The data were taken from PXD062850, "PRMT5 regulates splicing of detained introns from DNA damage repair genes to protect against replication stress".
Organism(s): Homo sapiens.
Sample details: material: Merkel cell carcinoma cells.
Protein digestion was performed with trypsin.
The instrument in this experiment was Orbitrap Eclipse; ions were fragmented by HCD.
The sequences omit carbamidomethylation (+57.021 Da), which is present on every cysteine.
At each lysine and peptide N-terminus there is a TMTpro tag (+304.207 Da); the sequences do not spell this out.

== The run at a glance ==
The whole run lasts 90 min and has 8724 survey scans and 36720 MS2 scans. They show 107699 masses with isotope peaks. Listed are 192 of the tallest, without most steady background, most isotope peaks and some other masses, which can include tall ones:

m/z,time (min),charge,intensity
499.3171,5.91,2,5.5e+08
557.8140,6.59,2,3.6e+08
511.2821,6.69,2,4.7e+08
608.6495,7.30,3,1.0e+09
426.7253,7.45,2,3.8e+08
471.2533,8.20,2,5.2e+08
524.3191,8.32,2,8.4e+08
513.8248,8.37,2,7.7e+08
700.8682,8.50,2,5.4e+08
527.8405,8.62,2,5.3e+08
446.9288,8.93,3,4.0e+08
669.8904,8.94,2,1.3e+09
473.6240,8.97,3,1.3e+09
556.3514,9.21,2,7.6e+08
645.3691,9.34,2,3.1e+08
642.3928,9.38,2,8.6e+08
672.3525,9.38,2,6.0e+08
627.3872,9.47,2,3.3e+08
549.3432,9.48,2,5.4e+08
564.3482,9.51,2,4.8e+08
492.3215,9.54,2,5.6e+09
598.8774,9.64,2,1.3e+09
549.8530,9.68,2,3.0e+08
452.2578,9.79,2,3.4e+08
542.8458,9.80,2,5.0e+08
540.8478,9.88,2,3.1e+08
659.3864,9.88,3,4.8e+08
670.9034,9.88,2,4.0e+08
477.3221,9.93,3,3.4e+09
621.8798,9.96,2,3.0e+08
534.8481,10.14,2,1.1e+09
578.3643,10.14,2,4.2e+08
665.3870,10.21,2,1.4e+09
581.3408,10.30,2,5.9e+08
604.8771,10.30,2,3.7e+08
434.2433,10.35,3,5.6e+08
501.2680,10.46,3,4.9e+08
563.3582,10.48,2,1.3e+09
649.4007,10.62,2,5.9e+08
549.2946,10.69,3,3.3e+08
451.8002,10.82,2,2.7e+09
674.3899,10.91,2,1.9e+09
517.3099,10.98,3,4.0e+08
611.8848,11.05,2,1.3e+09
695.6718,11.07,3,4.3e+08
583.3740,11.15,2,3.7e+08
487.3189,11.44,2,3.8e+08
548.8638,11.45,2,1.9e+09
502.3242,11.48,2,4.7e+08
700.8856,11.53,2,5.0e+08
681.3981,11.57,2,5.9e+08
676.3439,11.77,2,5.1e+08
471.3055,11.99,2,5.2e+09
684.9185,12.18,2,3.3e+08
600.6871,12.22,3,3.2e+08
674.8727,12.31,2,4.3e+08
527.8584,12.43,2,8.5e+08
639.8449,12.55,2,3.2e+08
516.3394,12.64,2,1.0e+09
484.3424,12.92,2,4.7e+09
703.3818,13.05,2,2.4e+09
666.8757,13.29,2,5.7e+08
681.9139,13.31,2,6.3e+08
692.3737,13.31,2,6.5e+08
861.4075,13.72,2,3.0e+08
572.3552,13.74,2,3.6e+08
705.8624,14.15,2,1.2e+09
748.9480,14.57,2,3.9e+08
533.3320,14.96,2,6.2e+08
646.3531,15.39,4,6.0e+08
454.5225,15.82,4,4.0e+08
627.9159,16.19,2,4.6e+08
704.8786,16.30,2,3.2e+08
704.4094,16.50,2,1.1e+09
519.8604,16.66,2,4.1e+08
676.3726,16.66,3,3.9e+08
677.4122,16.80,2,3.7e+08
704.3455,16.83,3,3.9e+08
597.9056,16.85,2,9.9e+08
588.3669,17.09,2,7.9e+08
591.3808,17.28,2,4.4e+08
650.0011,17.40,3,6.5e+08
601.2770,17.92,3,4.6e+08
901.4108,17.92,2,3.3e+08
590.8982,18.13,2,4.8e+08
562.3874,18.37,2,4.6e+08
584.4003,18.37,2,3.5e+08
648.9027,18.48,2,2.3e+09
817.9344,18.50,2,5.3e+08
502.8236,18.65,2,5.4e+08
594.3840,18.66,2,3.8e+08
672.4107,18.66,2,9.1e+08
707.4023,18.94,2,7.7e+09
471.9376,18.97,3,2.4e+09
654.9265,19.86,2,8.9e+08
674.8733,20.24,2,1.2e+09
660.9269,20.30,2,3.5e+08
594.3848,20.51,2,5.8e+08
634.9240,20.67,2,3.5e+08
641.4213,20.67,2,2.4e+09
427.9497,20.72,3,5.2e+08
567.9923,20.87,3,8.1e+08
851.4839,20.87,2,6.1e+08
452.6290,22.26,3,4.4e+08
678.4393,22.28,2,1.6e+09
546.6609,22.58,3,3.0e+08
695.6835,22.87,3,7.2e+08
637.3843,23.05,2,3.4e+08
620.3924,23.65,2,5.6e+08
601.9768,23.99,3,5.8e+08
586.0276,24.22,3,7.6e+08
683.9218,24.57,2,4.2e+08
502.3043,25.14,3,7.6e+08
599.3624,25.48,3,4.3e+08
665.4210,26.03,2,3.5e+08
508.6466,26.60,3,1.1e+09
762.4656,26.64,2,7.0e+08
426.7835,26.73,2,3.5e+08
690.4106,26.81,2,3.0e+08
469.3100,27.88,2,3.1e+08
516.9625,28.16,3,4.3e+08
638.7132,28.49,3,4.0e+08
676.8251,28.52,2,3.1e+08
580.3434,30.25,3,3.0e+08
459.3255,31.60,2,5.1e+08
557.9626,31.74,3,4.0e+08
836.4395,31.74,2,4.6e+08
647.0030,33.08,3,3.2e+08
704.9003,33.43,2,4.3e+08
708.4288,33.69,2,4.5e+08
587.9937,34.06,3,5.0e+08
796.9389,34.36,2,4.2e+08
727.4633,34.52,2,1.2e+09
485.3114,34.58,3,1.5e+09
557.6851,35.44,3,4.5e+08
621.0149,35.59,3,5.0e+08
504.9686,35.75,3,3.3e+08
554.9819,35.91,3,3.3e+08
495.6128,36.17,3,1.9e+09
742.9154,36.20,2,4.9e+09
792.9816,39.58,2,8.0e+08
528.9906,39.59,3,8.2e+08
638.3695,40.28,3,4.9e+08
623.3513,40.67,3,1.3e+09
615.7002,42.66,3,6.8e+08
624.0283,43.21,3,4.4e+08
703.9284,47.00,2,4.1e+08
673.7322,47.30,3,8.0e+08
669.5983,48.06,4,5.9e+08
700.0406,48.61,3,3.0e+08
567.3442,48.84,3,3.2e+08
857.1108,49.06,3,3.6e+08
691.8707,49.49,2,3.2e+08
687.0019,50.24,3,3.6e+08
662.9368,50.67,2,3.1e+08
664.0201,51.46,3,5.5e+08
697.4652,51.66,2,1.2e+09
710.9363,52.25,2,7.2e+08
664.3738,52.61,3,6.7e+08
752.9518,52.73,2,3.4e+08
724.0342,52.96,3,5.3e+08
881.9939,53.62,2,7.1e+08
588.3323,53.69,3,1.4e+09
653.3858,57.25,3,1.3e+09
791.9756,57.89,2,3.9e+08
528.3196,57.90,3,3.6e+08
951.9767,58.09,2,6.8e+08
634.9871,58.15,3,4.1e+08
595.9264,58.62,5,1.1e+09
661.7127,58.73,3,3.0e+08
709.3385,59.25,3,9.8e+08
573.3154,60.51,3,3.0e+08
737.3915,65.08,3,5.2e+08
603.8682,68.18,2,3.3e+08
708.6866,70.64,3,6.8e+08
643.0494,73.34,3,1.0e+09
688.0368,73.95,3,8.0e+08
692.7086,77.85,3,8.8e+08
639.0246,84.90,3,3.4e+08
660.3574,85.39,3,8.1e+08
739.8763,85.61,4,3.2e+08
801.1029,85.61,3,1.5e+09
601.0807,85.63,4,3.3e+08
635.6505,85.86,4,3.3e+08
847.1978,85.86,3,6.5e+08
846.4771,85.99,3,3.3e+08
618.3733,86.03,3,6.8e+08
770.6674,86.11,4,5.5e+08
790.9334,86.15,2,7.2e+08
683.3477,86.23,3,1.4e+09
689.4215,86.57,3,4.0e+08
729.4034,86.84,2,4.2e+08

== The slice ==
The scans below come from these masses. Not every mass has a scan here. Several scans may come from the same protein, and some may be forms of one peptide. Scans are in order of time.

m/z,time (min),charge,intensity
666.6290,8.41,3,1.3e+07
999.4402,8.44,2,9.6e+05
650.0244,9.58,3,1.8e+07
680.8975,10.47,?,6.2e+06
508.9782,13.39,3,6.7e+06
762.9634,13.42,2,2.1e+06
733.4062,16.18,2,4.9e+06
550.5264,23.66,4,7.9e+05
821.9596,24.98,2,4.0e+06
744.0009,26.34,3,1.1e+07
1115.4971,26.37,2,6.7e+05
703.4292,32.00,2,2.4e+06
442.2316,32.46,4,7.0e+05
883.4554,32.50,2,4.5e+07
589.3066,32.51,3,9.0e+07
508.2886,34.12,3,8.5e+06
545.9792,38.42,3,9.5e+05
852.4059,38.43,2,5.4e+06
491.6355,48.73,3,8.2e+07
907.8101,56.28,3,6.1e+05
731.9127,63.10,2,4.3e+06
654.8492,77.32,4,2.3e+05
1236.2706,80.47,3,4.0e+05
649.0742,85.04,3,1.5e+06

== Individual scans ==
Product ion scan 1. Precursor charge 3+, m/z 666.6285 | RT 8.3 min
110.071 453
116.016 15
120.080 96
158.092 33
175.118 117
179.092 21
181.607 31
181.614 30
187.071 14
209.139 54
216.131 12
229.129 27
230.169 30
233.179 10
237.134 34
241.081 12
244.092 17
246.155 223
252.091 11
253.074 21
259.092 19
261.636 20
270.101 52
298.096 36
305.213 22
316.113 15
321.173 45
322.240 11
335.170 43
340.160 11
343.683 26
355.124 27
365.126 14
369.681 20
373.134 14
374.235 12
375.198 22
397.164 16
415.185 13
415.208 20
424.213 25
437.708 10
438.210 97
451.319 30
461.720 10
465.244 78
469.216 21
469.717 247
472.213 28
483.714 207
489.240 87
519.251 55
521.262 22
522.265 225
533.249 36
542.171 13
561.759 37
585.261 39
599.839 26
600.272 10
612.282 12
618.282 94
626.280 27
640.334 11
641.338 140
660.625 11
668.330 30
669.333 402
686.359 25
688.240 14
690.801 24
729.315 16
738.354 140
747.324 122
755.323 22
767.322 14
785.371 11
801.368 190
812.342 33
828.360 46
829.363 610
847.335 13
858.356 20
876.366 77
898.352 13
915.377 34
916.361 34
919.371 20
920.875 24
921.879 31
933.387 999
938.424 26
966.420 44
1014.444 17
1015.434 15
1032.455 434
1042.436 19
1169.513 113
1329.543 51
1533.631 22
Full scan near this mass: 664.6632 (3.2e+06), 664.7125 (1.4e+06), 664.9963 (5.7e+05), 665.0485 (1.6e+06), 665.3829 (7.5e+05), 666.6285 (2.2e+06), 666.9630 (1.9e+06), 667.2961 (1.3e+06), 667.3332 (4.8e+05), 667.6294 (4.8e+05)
Putative peptide: CGFCHVGEEENEAR
Reliability: high
Labelled peaks: 175.118: y1, 246.155: y2, 375.198: y3, 489.240: y4, 618.282: y5, 747.324: y6, 876.366: y7, 933.387: y8, 1032.455: y9, 1169.513: y10, 585.261: y10 2+, 1329.543: y11, 1533.631: y13, 767.322: y13 2+, 465.244: b1, 522.265: b2, 669.333: b3, 829.363: b4, 966.420: b5, 483.714: b5 2+, 533.249: b6 2+, 561.759: b7 2+, 626.280: b8 2+, 690.801: b9 2+, 755.323: b10 2+, 812.342: b11 2+, 158.092: y1-NH3, 229.129: y2-NH3, 472.213: y4-NH3, 600.272: y5-H2O, 729.315: y6-H2O, 858.356: y7-H2O, 915.377: y8-H2O, 916.361: y8-NH3, 1014.444: y9-H2O, 1015.434: y9-NH3, 641.338: a3, 801.368: a4, 938.424: a5, 660.625: parent-H2O 3+, 187.071: GE internal, 209.139: HV-CO internal, 237.134: HV internal, 241.081: EE-H2O internal, 244.092: EN internal, 259.092: EE internal, 270.101: CH-CO internal, 298.096: CH internal, 316.113: GEE internal, 355.124: EEN-H2O internal, 365.126: GFC internal, 373.134: EEN internal, 397.164: CHV internal, 110.071: immonium H, 120.080: immonium F, 305.213: intact tag

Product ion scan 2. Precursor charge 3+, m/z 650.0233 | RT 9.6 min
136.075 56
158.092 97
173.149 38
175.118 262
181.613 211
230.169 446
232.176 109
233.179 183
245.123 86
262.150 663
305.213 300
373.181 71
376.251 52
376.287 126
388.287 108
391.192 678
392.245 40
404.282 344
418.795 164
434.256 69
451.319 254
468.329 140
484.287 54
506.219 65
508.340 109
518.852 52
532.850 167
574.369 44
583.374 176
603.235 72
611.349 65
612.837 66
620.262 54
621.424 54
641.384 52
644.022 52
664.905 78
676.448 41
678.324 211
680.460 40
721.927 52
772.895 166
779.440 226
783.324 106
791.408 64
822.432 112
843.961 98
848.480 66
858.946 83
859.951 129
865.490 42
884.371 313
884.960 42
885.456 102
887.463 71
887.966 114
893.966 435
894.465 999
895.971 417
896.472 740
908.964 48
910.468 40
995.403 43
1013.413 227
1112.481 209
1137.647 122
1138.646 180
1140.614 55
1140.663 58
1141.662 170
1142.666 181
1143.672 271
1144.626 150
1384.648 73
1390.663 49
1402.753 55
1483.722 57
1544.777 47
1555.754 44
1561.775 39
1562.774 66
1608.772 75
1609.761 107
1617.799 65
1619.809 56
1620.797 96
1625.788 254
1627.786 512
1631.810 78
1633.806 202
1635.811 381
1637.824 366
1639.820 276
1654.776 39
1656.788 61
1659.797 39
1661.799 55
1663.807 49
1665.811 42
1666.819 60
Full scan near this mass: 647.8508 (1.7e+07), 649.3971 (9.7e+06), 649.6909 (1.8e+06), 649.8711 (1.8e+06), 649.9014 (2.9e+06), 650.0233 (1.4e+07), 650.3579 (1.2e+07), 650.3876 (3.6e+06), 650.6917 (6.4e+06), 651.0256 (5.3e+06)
Putative peptide: VKVETYNDESR
Reliability: high
Labelled peaks: 175.118: y1, 262.150: y2, 391.192: y3, 506.219: y4, 620.262: y5, 783.324: y6, 884.371: y7, 1013.413: y8, 1112.481: y9, 1544.777: y10, 772.895: y10 2+, 404.282: b1, 418.795: b2 2+, 468.329: b3 2+, 532.850: b4 2+, 583.374: b5 2+, 664.905: b6 2+, 721.927: b7 2+, 779.440: b8 2+, 843.961: b9 2+, 158.092: y1-NH3, 245.123: y2-NH3, 373.181: y3-H2O, 603.235: y5-NH3, 995.403: y8-H2O, 574.369: b5-H2O 2+, 376.287: a1, 644.022: parent-H2O 3+, 136.075: immonium Y, 305.213: intact tag

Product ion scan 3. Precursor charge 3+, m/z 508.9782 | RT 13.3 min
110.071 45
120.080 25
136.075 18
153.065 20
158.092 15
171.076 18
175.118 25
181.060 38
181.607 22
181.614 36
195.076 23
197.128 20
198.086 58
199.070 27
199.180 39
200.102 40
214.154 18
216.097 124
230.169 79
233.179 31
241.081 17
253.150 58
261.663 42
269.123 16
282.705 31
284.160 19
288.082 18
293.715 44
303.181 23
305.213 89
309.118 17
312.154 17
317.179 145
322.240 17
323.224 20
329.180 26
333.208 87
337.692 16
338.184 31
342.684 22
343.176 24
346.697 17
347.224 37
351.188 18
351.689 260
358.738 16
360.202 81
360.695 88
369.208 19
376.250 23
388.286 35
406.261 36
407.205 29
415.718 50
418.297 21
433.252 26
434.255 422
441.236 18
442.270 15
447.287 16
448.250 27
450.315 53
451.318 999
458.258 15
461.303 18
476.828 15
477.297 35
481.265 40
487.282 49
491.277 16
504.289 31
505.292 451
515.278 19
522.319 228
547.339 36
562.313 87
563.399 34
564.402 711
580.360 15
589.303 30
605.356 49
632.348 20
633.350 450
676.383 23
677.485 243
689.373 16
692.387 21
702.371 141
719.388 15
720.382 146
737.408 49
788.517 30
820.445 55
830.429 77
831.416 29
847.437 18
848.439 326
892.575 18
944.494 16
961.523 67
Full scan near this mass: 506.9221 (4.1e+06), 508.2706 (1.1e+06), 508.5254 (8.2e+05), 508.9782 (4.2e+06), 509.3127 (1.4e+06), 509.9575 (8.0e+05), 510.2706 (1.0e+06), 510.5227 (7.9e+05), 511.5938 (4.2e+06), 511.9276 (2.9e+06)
Putative peptide: EAQSQLIK
Reliability: high
Labelled peaks: 451.318: y1, 564.402: y2, 282.705: y2 2+, 677.485: y3, 892.575: y5, 434.255: b1, 505.292: b2, 633.350: b3, 720.382: b4, 848.439: b5, 961.523: b6, 788.517: y4-NH3, 487.282: b2-H2O, 702.371: b4-H2O, 830.429: b5-H2O, 831.416: b5-NH3, 944.494: b6-NH3, 406.261: a1, 477.297: a2, 605.356: a3, 692.387: a4, 820.445: a5, 198.086: QS-H2O internal, 200.102: AQ internal, 216.097: QS internal, 329.180: SQL internal, 305.213: intact tag

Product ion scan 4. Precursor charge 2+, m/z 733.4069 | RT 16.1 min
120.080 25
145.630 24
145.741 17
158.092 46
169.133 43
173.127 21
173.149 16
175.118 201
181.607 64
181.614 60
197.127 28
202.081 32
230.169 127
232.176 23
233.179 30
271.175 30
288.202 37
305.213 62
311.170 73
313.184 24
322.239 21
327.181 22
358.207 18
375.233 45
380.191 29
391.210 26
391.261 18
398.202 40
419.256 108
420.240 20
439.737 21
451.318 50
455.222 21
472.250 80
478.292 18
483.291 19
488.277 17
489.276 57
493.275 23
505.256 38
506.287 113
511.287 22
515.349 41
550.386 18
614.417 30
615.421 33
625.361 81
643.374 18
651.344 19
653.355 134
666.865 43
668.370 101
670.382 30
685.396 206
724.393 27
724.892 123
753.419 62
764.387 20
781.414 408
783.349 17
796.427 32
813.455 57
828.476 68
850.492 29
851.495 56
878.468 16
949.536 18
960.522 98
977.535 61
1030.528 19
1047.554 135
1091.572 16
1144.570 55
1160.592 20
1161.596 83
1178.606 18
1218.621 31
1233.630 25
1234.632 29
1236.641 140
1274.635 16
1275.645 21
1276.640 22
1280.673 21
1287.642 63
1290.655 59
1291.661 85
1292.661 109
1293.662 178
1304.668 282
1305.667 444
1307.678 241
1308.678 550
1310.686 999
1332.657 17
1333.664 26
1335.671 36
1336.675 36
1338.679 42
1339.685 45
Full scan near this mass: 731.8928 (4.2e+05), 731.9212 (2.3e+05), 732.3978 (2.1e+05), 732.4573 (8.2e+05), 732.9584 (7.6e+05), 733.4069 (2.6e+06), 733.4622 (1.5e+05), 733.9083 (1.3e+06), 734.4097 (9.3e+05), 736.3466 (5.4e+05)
Putative peptide: NSFQPVNSLR
Reliability: high
Labelled peaks: 175.118: y1, 288.202: y2, 375.233: y3, 489.276: y4, 685.396: y6, 813.455: y7, 960.522: y8, 1047.554: y9, 419.256: b1, 506.287: b2, 653.355: b3, 781.414: b4, 878.468: b5, 977.535: b6, 1091.572: b7, 1178.606: b8, 158.092: y1-NH3, 271.175: y2-NH3, 358.207: y3-NH3, 472.250: y4-NH3, 668.370: y6-NH3, 796.427: y7-NH3, 1030.528: y9-NH3, 488.277: b2-H2O, 764.387: b4-NH3, 1160.592: b8-H2O, 391.261: a1, 478.292: a2, 625.361: a3, 753.419: a4, 949.536: a6, 724.393: parent-H2O 2+, 724.892: parent-NH3 2+, 311.170: PVN internal, 398.202: PVNS internal, 511.287: PVNSL internal, 120.080: immonium F, 305.213: intact tag

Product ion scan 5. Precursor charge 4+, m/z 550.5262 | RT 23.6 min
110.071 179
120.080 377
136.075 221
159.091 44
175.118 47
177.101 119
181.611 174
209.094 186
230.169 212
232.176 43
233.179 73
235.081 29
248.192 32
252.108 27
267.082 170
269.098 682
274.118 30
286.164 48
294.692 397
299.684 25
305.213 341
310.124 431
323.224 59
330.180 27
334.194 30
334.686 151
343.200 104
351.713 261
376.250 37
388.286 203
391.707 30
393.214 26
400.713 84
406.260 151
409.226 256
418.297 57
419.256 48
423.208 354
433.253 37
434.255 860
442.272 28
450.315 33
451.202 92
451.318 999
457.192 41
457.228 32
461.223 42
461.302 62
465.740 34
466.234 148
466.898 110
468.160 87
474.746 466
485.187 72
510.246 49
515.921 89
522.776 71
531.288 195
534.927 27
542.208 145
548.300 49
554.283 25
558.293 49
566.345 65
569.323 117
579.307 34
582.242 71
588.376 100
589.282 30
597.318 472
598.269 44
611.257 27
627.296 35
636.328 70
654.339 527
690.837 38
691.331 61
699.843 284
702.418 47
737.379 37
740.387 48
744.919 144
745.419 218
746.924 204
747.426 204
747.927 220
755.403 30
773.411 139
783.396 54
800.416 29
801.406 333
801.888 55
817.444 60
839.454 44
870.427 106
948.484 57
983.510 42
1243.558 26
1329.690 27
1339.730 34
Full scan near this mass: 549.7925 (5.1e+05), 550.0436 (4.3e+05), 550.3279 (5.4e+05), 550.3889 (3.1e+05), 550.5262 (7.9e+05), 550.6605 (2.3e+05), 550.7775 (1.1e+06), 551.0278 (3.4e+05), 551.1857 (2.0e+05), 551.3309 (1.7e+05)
Putative peptide: none found

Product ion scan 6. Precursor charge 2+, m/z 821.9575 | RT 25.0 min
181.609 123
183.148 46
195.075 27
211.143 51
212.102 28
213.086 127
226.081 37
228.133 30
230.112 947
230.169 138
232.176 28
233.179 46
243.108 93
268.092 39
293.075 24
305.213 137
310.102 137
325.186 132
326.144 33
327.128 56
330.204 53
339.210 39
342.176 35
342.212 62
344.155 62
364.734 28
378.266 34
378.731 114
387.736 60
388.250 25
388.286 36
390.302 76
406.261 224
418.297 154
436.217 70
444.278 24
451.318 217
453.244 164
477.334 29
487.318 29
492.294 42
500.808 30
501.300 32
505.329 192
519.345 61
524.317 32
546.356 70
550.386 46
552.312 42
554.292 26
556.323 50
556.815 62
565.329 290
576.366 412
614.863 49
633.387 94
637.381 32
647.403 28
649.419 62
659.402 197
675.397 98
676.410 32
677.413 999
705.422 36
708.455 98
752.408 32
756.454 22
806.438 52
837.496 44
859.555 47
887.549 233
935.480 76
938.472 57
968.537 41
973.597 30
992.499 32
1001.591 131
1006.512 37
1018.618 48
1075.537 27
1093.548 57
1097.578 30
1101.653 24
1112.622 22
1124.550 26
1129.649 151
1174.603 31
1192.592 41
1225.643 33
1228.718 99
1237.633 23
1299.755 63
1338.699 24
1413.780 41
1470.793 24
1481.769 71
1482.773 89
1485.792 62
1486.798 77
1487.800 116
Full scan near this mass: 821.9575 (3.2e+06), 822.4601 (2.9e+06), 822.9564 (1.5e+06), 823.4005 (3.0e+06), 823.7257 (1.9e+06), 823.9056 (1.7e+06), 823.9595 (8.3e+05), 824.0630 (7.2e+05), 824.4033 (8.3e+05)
Putative peptide: TLWGEDADK
Reliability: low
Labelled peaks: 451.318: y1, 637.381: y3, 752.408: y4, 938.472: y6, 1124.550: y7, 1237.633: y8, 406.261: b1, 519.345: b2, 705.422: b3, 1006.512: b6, 378.266: a1, 305.213: intact tag

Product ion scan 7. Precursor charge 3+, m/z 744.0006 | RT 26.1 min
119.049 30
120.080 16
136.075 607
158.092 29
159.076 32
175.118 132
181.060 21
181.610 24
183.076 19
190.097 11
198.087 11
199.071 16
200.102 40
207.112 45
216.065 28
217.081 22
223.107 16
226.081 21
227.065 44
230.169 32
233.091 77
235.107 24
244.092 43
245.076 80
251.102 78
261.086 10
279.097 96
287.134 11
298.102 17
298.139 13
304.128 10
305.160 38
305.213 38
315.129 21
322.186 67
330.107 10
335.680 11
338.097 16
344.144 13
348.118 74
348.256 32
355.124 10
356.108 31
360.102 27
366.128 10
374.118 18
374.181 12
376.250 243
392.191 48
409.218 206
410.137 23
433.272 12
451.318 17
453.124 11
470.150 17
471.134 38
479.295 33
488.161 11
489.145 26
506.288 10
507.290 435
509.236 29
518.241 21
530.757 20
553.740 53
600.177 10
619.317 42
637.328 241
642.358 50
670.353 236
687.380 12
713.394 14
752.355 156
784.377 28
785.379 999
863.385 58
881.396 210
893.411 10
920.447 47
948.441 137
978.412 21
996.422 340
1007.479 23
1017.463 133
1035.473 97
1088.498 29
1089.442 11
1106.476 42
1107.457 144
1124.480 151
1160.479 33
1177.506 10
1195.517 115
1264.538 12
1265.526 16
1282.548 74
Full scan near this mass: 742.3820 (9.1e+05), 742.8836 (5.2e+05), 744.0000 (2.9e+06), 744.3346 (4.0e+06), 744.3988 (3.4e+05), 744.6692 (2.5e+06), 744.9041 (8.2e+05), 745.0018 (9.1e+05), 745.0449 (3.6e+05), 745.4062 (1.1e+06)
Putative peptide: AMYDYSAQDEDEVSFR
Reliability: high
Labelled peaks: 175.118: y1, 322.186: y2, 409.218: y3, 637.328: y5, 752.355: y6, 881.396: y7, 996.422: y8, 1124.480: y9, 1195.517: y10, 1282.548: y11, 376.250: b1, 507.290: b2, 670.353: b3, 785.379: b4, 948.441: b5, 1035.473: b6, 158.092: y1-NH3, 305.160: y2-NH3, 392.191: y3-NH3, 619.317: y5-H2O, 863.385: y7-H2O, 978.412: y8-H2O, 1106.476: y9-H2O, 1107.457: y9-NH3, 553.740: y9-H2O 2+, 1177.506: y10-H2O, 1264.538: y11-H2O, 1265.526: y11-NH3, 1017.463: b6-H2O, 1088.498: b7-H2O, 348.256: a1, 479.295: a2, 642.358: a3, 920.447: a5, 1007.479: a6, 159.076: SA internal, 200.102: AQ internal, 207.112: SF-CO internal, 217.081: DE-CO internal, 223.107: YS-CO internal, 227.065: DE-H2O internal, 233.091: YS-H2O internal, 235.107: SF internal, 244.092: QD internal, 245.076: DE internal, 251.102: YS internal, 279.097: YD internal, 287.134: SAQ internal, 315.129: AQD internal, 344.144: DEV internal, 348.118: DYS-H2O internal, 356.108: EDE-H2O internal, 360.102: DED internal, 366.128: DYS internal, 374.118: EDE internal, 410.137: MYD internal, 488.161: QDED internal, 489.145: DEDE internal, 120.080: immonium F, 136.075: immonium Y, 305.213: intact tag

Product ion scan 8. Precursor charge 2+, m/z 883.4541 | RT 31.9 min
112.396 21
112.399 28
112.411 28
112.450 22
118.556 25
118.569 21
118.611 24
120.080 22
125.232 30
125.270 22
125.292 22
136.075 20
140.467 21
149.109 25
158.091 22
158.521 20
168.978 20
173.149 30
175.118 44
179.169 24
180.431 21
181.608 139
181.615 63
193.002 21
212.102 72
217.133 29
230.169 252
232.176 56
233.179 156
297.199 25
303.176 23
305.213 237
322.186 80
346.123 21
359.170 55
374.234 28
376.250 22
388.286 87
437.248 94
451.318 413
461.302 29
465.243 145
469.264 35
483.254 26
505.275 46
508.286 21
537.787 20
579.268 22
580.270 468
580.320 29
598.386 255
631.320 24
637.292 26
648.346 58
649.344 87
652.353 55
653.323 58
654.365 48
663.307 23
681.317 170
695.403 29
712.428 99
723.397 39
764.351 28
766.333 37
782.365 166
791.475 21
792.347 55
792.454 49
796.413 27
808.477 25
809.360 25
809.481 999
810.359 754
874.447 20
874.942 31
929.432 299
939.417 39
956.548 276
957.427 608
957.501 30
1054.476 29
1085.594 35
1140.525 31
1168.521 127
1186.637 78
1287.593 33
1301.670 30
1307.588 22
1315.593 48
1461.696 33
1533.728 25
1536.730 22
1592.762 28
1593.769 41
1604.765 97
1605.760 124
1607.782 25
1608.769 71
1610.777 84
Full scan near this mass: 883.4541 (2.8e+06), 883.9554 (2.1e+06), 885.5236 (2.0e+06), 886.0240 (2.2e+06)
Putative peptide: CDTEFPNFK
Reliability: high
Labelled peaks: 451.318: y1, 598.386: y2, 712.428: y3, 809.481: y4, 956.548: y5, 1085.594: y6, 1186.637: y7, 1301.670: y8, 465.243: b1, 580.270: b2, 681.317: b3, 810.359: b4, 957.427: b5, 1054.476: b6, 1168.521: b7, 1315.593: b8, 695.403: y3-NH3, 791.475: y4-H2O, 792.454: y4-NH3, 663.307: b3-H2O, 792.347: b4-H2O, 939.417: b5-H2O, 437.248: a1, 653.323: a3, 782.365: a4, 929.432: a5, 1140.525: a7, 1287.593: a8, 874.447: parent-H2O 2+, 874.942: parent-NH3 2+, 212.102: PN internal, 346.123: DTE internal, 359.170: FPN internal, 120.080: immonium F, 305.213: intact tag

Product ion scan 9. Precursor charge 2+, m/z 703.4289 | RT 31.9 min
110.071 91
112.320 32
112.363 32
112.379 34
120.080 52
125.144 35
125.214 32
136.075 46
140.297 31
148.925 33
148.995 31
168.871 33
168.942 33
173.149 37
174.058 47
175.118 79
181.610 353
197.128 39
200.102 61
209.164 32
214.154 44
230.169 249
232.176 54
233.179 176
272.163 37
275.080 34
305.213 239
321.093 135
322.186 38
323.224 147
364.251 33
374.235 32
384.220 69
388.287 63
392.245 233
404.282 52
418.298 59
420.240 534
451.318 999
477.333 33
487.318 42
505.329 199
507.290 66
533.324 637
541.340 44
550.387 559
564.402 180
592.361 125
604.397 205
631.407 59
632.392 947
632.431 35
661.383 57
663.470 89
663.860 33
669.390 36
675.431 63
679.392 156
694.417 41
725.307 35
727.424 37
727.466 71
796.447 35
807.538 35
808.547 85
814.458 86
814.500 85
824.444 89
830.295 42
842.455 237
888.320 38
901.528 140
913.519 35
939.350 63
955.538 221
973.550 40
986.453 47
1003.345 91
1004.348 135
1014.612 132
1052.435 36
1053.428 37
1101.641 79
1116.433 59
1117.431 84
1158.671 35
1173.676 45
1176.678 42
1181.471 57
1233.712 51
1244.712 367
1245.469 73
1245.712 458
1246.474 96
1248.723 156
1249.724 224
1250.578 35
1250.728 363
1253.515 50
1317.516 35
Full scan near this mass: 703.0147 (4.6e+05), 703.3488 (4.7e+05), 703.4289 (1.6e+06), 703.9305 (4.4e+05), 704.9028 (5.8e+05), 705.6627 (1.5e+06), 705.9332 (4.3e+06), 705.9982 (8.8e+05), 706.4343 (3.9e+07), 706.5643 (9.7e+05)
Putative peptide: SLSSYLK
Reliability: high
Labelled peaks: 451.318: y1, 564.402: y2, 727.466: y3, 814.500: y4, 901.528: y5, 1014.612: y6, 392.245: b1, 505.329: b2, 592.361: b3, 679.392: b4, 842.455: b5, 955.538: b6, 487.318: b2-H2O, 661.383: b4-H2O, 824.444: b5-H2O, 364.251: a1, 477.333: a2, 814.458: a5, 694.417: parent-H2O 2+, 136.075: immonium Y, 305.213: intact tag

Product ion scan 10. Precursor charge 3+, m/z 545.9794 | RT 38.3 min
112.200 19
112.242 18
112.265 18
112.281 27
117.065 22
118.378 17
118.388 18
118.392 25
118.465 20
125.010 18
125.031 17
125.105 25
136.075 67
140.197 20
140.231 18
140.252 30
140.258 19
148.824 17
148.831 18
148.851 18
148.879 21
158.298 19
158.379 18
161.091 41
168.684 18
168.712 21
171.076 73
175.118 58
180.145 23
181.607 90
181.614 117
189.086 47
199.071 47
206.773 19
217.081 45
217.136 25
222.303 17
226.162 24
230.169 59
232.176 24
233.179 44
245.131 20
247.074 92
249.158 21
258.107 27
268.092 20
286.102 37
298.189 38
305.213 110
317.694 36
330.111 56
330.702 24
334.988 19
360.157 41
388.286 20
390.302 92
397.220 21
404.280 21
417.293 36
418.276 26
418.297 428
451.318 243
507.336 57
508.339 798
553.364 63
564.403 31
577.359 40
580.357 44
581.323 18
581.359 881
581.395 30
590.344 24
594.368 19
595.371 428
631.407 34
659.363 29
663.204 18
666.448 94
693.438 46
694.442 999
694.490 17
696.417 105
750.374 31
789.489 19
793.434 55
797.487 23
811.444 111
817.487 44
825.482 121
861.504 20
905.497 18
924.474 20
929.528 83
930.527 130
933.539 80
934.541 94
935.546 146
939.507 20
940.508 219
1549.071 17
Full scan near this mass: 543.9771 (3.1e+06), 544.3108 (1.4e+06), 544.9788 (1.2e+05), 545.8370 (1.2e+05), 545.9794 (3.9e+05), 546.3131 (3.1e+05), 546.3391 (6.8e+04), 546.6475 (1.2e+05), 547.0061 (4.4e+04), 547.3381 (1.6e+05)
Putative peptide: IYLMDTSGK
Reliability: high
Labelled peaks: 451.318: y1, 226.162: y1 2+, 508.339: y2, 595.371: y3, 298.189: y3 2+, 696.417: y4, 811.444: y5, 418.297: b1, 581.359: b2, 694.442: b3, 825.482: b4, 940.508: b5, 577.359: y3-H2O, 793.434: y5-H2O, 397.220: y5-H2O 2+, 924.474: y6-H2O, 390.302: a1, 553.364: a2, 666.448: a3, 797.487: a4, 161.091: TS-CO internal, 171.076: TS-H2O internal, 189.086: TS internal, 199.071: DT-H2O internal, 217.081: DT internal, 217.136: LM-CO internal, 245.131: LM internal, 247.074: MD internal, 360.157: LMD internal, 136.075: immonium Y, 305.213: intact tag

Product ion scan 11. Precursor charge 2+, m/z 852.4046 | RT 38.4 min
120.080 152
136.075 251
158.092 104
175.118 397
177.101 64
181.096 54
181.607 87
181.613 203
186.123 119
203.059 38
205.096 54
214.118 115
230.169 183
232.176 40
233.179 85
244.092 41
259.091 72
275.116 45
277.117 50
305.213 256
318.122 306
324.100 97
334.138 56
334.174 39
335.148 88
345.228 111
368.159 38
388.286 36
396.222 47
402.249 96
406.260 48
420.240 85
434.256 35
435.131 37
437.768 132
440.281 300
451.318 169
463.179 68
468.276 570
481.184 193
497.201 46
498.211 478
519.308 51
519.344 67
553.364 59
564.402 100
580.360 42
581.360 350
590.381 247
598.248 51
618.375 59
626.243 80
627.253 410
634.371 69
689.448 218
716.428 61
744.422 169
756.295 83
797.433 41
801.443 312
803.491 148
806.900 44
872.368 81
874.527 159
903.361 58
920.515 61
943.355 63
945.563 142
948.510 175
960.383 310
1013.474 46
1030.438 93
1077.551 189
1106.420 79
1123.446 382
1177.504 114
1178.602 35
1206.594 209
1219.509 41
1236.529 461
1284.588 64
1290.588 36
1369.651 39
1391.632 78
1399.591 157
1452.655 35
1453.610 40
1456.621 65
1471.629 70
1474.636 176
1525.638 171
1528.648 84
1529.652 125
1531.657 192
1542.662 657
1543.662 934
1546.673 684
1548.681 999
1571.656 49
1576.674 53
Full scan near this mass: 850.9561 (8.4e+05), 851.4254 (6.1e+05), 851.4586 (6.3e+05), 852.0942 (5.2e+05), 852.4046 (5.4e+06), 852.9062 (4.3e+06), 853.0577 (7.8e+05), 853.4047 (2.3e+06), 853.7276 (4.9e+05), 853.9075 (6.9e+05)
Putative peptide: YLYGFEEYCR
Reliability: high
Labelled peaks: 175.118: y1, 335.148: y2, 498.211: y3, 627.253: y4, 756.295: y5, 903.361: y6, 960.383: y7, 1123.446: y8, 1236.529: y9, 468.276: b1, 581.360: b2, 744.422: b3, 801.443: b4, 948.510: b5, 1077.551: b6, 1206.594: b7, 1369.651: b8, 158.092: y1-NH3, 318.122: y2-NH3, 481.184: y3-NH3, 943.355: y7-NH3, 1106.420: y8-NH3, 1219.509: y9-NH3, 440.281: a1, 553.364: a2, 716.428: a3, 920.515: a5, 1178.602: a7, 177.101: GF-CO internal, 205.096: GF internal, 259.091: EE internal, 277.117: FE internal, 324.100: YC internal, 334.138: GFE internal, 334.174: LYG internal, 368.159: YGF internal, 463.179: GFEE internal, 497.201: YGFE internal, 120.080: immonium F, 136.075: immonium Y, 305.213: intact tag

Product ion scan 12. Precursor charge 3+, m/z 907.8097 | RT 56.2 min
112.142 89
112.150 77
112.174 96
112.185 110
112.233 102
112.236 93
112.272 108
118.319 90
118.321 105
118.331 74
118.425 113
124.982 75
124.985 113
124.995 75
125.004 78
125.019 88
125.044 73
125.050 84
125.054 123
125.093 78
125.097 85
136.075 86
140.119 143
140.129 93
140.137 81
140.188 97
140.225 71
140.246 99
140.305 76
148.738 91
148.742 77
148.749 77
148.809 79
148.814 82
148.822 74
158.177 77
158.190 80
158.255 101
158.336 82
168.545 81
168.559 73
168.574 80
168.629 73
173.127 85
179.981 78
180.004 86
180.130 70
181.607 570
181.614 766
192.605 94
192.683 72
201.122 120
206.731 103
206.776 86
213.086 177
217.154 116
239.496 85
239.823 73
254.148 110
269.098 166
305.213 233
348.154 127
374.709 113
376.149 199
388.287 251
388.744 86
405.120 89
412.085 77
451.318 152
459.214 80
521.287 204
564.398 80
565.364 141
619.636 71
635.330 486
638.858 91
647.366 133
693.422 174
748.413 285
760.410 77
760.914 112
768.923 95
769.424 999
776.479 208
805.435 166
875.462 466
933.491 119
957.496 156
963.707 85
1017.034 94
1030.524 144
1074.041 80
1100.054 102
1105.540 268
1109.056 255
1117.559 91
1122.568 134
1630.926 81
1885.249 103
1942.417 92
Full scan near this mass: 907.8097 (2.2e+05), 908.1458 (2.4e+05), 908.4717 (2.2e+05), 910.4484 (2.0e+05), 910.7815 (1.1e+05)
Putative peptide: SENLGQGDKPDYFSSVATVV
Reliability: high
Labelled peaks: 217.154: y2, 521.287: b2, 635.330: b3, 748.413: b4, 805.435: b5, 933.491: b6, 1105.540: b8, 769.424: b9 2+, 875.462: b11 2+, 1030.524: b13 2+, 1074.041: b14 2+, 1117.559: b15 2+, 760.914: b9-NH3 2+, 1109.056: b15-NH3 2+, 376.149: PDY internal, 760.410: DKPD internal, 136.075: immonium Y, 305.213: intact tag

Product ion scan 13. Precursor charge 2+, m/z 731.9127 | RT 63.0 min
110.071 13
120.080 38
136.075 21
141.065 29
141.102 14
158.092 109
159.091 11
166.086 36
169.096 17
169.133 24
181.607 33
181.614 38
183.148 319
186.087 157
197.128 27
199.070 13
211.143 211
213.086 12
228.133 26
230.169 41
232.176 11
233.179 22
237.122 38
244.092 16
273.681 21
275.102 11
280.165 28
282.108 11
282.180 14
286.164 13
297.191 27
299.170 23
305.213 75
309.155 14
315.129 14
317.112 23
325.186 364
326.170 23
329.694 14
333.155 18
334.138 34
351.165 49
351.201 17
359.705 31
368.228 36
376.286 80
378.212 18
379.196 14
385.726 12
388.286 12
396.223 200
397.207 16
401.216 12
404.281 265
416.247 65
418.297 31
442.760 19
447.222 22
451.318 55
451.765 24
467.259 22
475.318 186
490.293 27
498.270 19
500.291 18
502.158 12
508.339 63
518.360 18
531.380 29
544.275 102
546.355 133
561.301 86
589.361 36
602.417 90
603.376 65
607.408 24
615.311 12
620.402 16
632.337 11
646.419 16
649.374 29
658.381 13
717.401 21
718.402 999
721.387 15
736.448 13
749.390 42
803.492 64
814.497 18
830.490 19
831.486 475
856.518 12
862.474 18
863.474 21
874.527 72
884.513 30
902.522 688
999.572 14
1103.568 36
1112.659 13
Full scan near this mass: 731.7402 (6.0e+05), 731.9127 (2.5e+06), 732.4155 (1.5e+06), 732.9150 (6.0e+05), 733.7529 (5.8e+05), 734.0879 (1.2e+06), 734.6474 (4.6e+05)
Putative peptide: no reliable match

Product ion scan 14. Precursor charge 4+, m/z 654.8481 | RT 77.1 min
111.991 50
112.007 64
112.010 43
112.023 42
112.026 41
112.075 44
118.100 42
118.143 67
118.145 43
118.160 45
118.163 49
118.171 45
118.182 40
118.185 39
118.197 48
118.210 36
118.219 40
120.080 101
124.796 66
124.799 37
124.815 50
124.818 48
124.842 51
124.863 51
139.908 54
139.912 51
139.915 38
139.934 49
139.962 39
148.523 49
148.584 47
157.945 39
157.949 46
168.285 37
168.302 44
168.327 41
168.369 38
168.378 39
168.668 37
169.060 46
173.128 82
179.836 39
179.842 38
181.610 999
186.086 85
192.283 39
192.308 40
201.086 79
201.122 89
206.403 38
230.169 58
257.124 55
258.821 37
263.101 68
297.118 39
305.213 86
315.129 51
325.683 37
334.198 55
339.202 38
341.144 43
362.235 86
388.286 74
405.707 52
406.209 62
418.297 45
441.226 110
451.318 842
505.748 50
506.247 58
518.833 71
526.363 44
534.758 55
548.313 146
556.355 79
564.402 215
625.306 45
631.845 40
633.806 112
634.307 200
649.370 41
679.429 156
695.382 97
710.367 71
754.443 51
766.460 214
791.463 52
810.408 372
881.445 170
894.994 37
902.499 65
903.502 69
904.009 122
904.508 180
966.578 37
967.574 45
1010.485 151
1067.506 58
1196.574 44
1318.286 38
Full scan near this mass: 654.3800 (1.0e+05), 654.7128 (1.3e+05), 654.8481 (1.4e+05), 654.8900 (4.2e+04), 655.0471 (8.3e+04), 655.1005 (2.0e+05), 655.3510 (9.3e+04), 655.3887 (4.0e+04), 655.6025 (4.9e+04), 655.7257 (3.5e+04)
Putative peptide: GWFDAEGQALDGVSISDLK
Reliability: high
Labelled peaks: 451.318: y1, 564.402: y2, 679.429: y3, 766.460: y4, 966.578: y6, 362.235: b1, 548.313: b2, 695.382: b3, 810.408: b4, 881.445: b5, 1010.485: b6, 1067.506: b7, 257.124: GQA internal, 297.118: EGQ-H2O internal, 315.129: EGQ internal, 120.080: immonium F, 305.213: intact tag, 967.574: y6 isotope

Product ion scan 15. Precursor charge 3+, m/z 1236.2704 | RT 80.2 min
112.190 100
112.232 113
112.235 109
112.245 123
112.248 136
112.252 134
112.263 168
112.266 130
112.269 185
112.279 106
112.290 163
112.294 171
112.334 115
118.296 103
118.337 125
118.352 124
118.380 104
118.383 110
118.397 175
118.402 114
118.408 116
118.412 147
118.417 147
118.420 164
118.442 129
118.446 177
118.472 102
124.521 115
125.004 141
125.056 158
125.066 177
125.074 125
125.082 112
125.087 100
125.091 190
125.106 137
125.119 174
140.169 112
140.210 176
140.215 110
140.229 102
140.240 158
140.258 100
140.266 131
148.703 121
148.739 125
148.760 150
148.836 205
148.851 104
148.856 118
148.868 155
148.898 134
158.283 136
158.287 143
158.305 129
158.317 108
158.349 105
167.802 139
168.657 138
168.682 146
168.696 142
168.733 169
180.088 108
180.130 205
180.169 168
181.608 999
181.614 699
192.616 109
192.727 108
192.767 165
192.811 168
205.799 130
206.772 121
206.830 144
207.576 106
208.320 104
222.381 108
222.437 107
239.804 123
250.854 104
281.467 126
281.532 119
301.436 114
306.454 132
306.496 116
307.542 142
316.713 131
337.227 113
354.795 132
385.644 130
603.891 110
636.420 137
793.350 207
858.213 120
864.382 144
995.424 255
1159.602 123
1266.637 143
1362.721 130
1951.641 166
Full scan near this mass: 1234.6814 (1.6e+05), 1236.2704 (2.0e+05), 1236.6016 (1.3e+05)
Putative peptide: EDEDAMPLIGPETLVCHEVDLDDLDEK selected as M+1
Reliability: low
Labelled peaks: 1266.637: y8, 793.350: b4, 864.382: b5, 995.424: b6

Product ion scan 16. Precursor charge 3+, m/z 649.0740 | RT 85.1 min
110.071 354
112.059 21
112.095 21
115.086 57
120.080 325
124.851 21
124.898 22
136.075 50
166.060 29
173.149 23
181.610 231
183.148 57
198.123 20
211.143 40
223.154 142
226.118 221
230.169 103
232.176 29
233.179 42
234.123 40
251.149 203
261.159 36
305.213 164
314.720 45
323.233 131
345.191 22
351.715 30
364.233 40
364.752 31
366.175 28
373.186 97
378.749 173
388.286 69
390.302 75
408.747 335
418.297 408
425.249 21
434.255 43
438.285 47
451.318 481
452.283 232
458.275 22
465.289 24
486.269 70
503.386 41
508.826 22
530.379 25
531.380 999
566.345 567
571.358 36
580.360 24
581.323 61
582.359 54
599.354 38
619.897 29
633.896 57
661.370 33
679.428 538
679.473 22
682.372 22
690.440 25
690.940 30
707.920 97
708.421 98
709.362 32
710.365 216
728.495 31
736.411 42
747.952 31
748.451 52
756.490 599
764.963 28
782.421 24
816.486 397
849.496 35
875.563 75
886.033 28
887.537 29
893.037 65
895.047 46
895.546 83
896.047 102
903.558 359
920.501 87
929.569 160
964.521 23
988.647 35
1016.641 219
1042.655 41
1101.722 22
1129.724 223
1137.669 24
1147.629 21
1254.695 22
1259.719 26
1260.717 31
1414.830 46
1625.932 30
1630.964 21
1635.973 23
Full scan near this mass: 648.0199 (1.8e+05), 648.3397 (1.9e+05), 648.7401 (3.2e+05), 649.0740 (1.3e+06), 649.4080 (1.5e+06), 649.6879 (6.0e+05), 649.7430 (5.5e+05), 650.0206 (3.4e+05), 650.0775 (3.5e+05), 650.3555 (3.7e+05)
Putative peptide: LLPQFLLHLDK
Reliability: high
Labelled peaks: 451.318: y1, 566.345: y2, 679.428: y3, 816.486: y4, 408.747: y4 2+, 929.569: y5, 465.289: y5 2+, 1042.655: y6, 1414.830: y9, 707.920: y9 2+, 418.297: b1, 531.380: b2, 756.490: b4, 903.558: b5, 1016.641: b6, 1129.724: b7, 633.896: b8 2+, 690.440: b9 2+, 747.952: b10 2+, 390.302: a1, 503.386: a2, 728.495: a4, 875.563: a5, 988.647: a6, 183.148: LP-CO internal, 198.123: PQ-CO internal, 211.143: LP internal, 223.154: LH-CO internal, 226.118: PQ internal, 251.149: LH internal, 261.159: FL internal, 364.233: LLH internal, 366.175: HLD internal, 373.186: PQF internal, 486.269: LPQF internal, 599.354: PQFLL internal, 736.411: PQFLLH internal, 110.071: immonium H, 120.080: immonium F, 305.213: intact tag, 690.940: b9 2+ isotope, 708.421: y9 2+ isotope, 748.451: b10 2+ isotope

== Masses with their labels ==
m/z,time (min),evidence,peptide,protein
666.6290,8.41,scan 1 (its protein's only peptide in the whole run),CGFCHVGEEENEAR,PHF6 (rests on one peptide)
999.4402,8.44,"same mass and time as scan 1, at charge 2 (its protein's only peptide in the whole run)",CGFCHVGEEENEAR,PHF6 (rests on one peptide)
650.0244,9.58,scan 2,VKVETYNDESR,RPA1
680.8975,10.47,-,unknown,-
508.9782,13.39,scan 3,EAQSQLIK,DNAJC3
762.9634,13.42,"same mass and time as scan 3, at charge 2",EAQSQLIK,DNAJC3
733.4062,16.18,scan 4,NSFQPVNSLR,RBM5
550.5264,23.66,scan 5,unknown,-
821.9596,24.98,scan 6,TLWGEDADK (uncertain),"RPA1, if the peptide is right"
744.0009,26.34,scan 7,AMYDYSAQDEDEVSFR,NEBL (or a close relative)
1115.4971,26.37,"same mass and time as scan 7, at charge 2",AMYDYSAQDEDEVSFR,NEBL (or a close relative)
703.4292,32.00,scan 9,SLSSYLK,CMSS1
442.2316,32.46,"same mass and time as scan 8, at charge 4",CDTEFPNFK,RPA1
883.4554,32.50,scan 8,CDTEFPNFK,RPA1
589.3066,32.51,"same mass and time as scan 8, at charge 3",CDTEFPNFK,RPA1
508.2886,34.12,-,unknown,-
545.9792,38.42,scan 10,IYLMDTSGK,RPA1
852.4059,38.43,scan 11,YLYGFEEYCR,ARID4A (or a close relative)
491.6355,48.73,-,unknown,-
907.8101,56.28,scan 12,SENLGQGDKPDYFSSVATVV,RPA1
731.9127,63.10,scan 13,unknown,-
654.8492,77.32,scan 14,GWFDAEGQALDGVSISDLK,RPA1
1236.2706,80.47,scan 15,EDEDAMPLIGPETLVCHEVDLDDLDEK selected as M+1 (uncertain),"ARID4A, if the peptide is right"
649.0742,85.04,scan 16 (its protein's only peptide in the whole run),LLPQFLLHLDK,CARNMT1 (rests on one peptide)

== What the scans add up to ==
- Scans 2, 8, 10, 12 and 14: 5 peptides of Replication protein A 70 kDa DNA-binding subunit (RPA1, P27694). These scans cover residues 346-354, 413-431, 450-469, 503-511 and 576-586 of its 616 residues. Scan 6 may belong here too.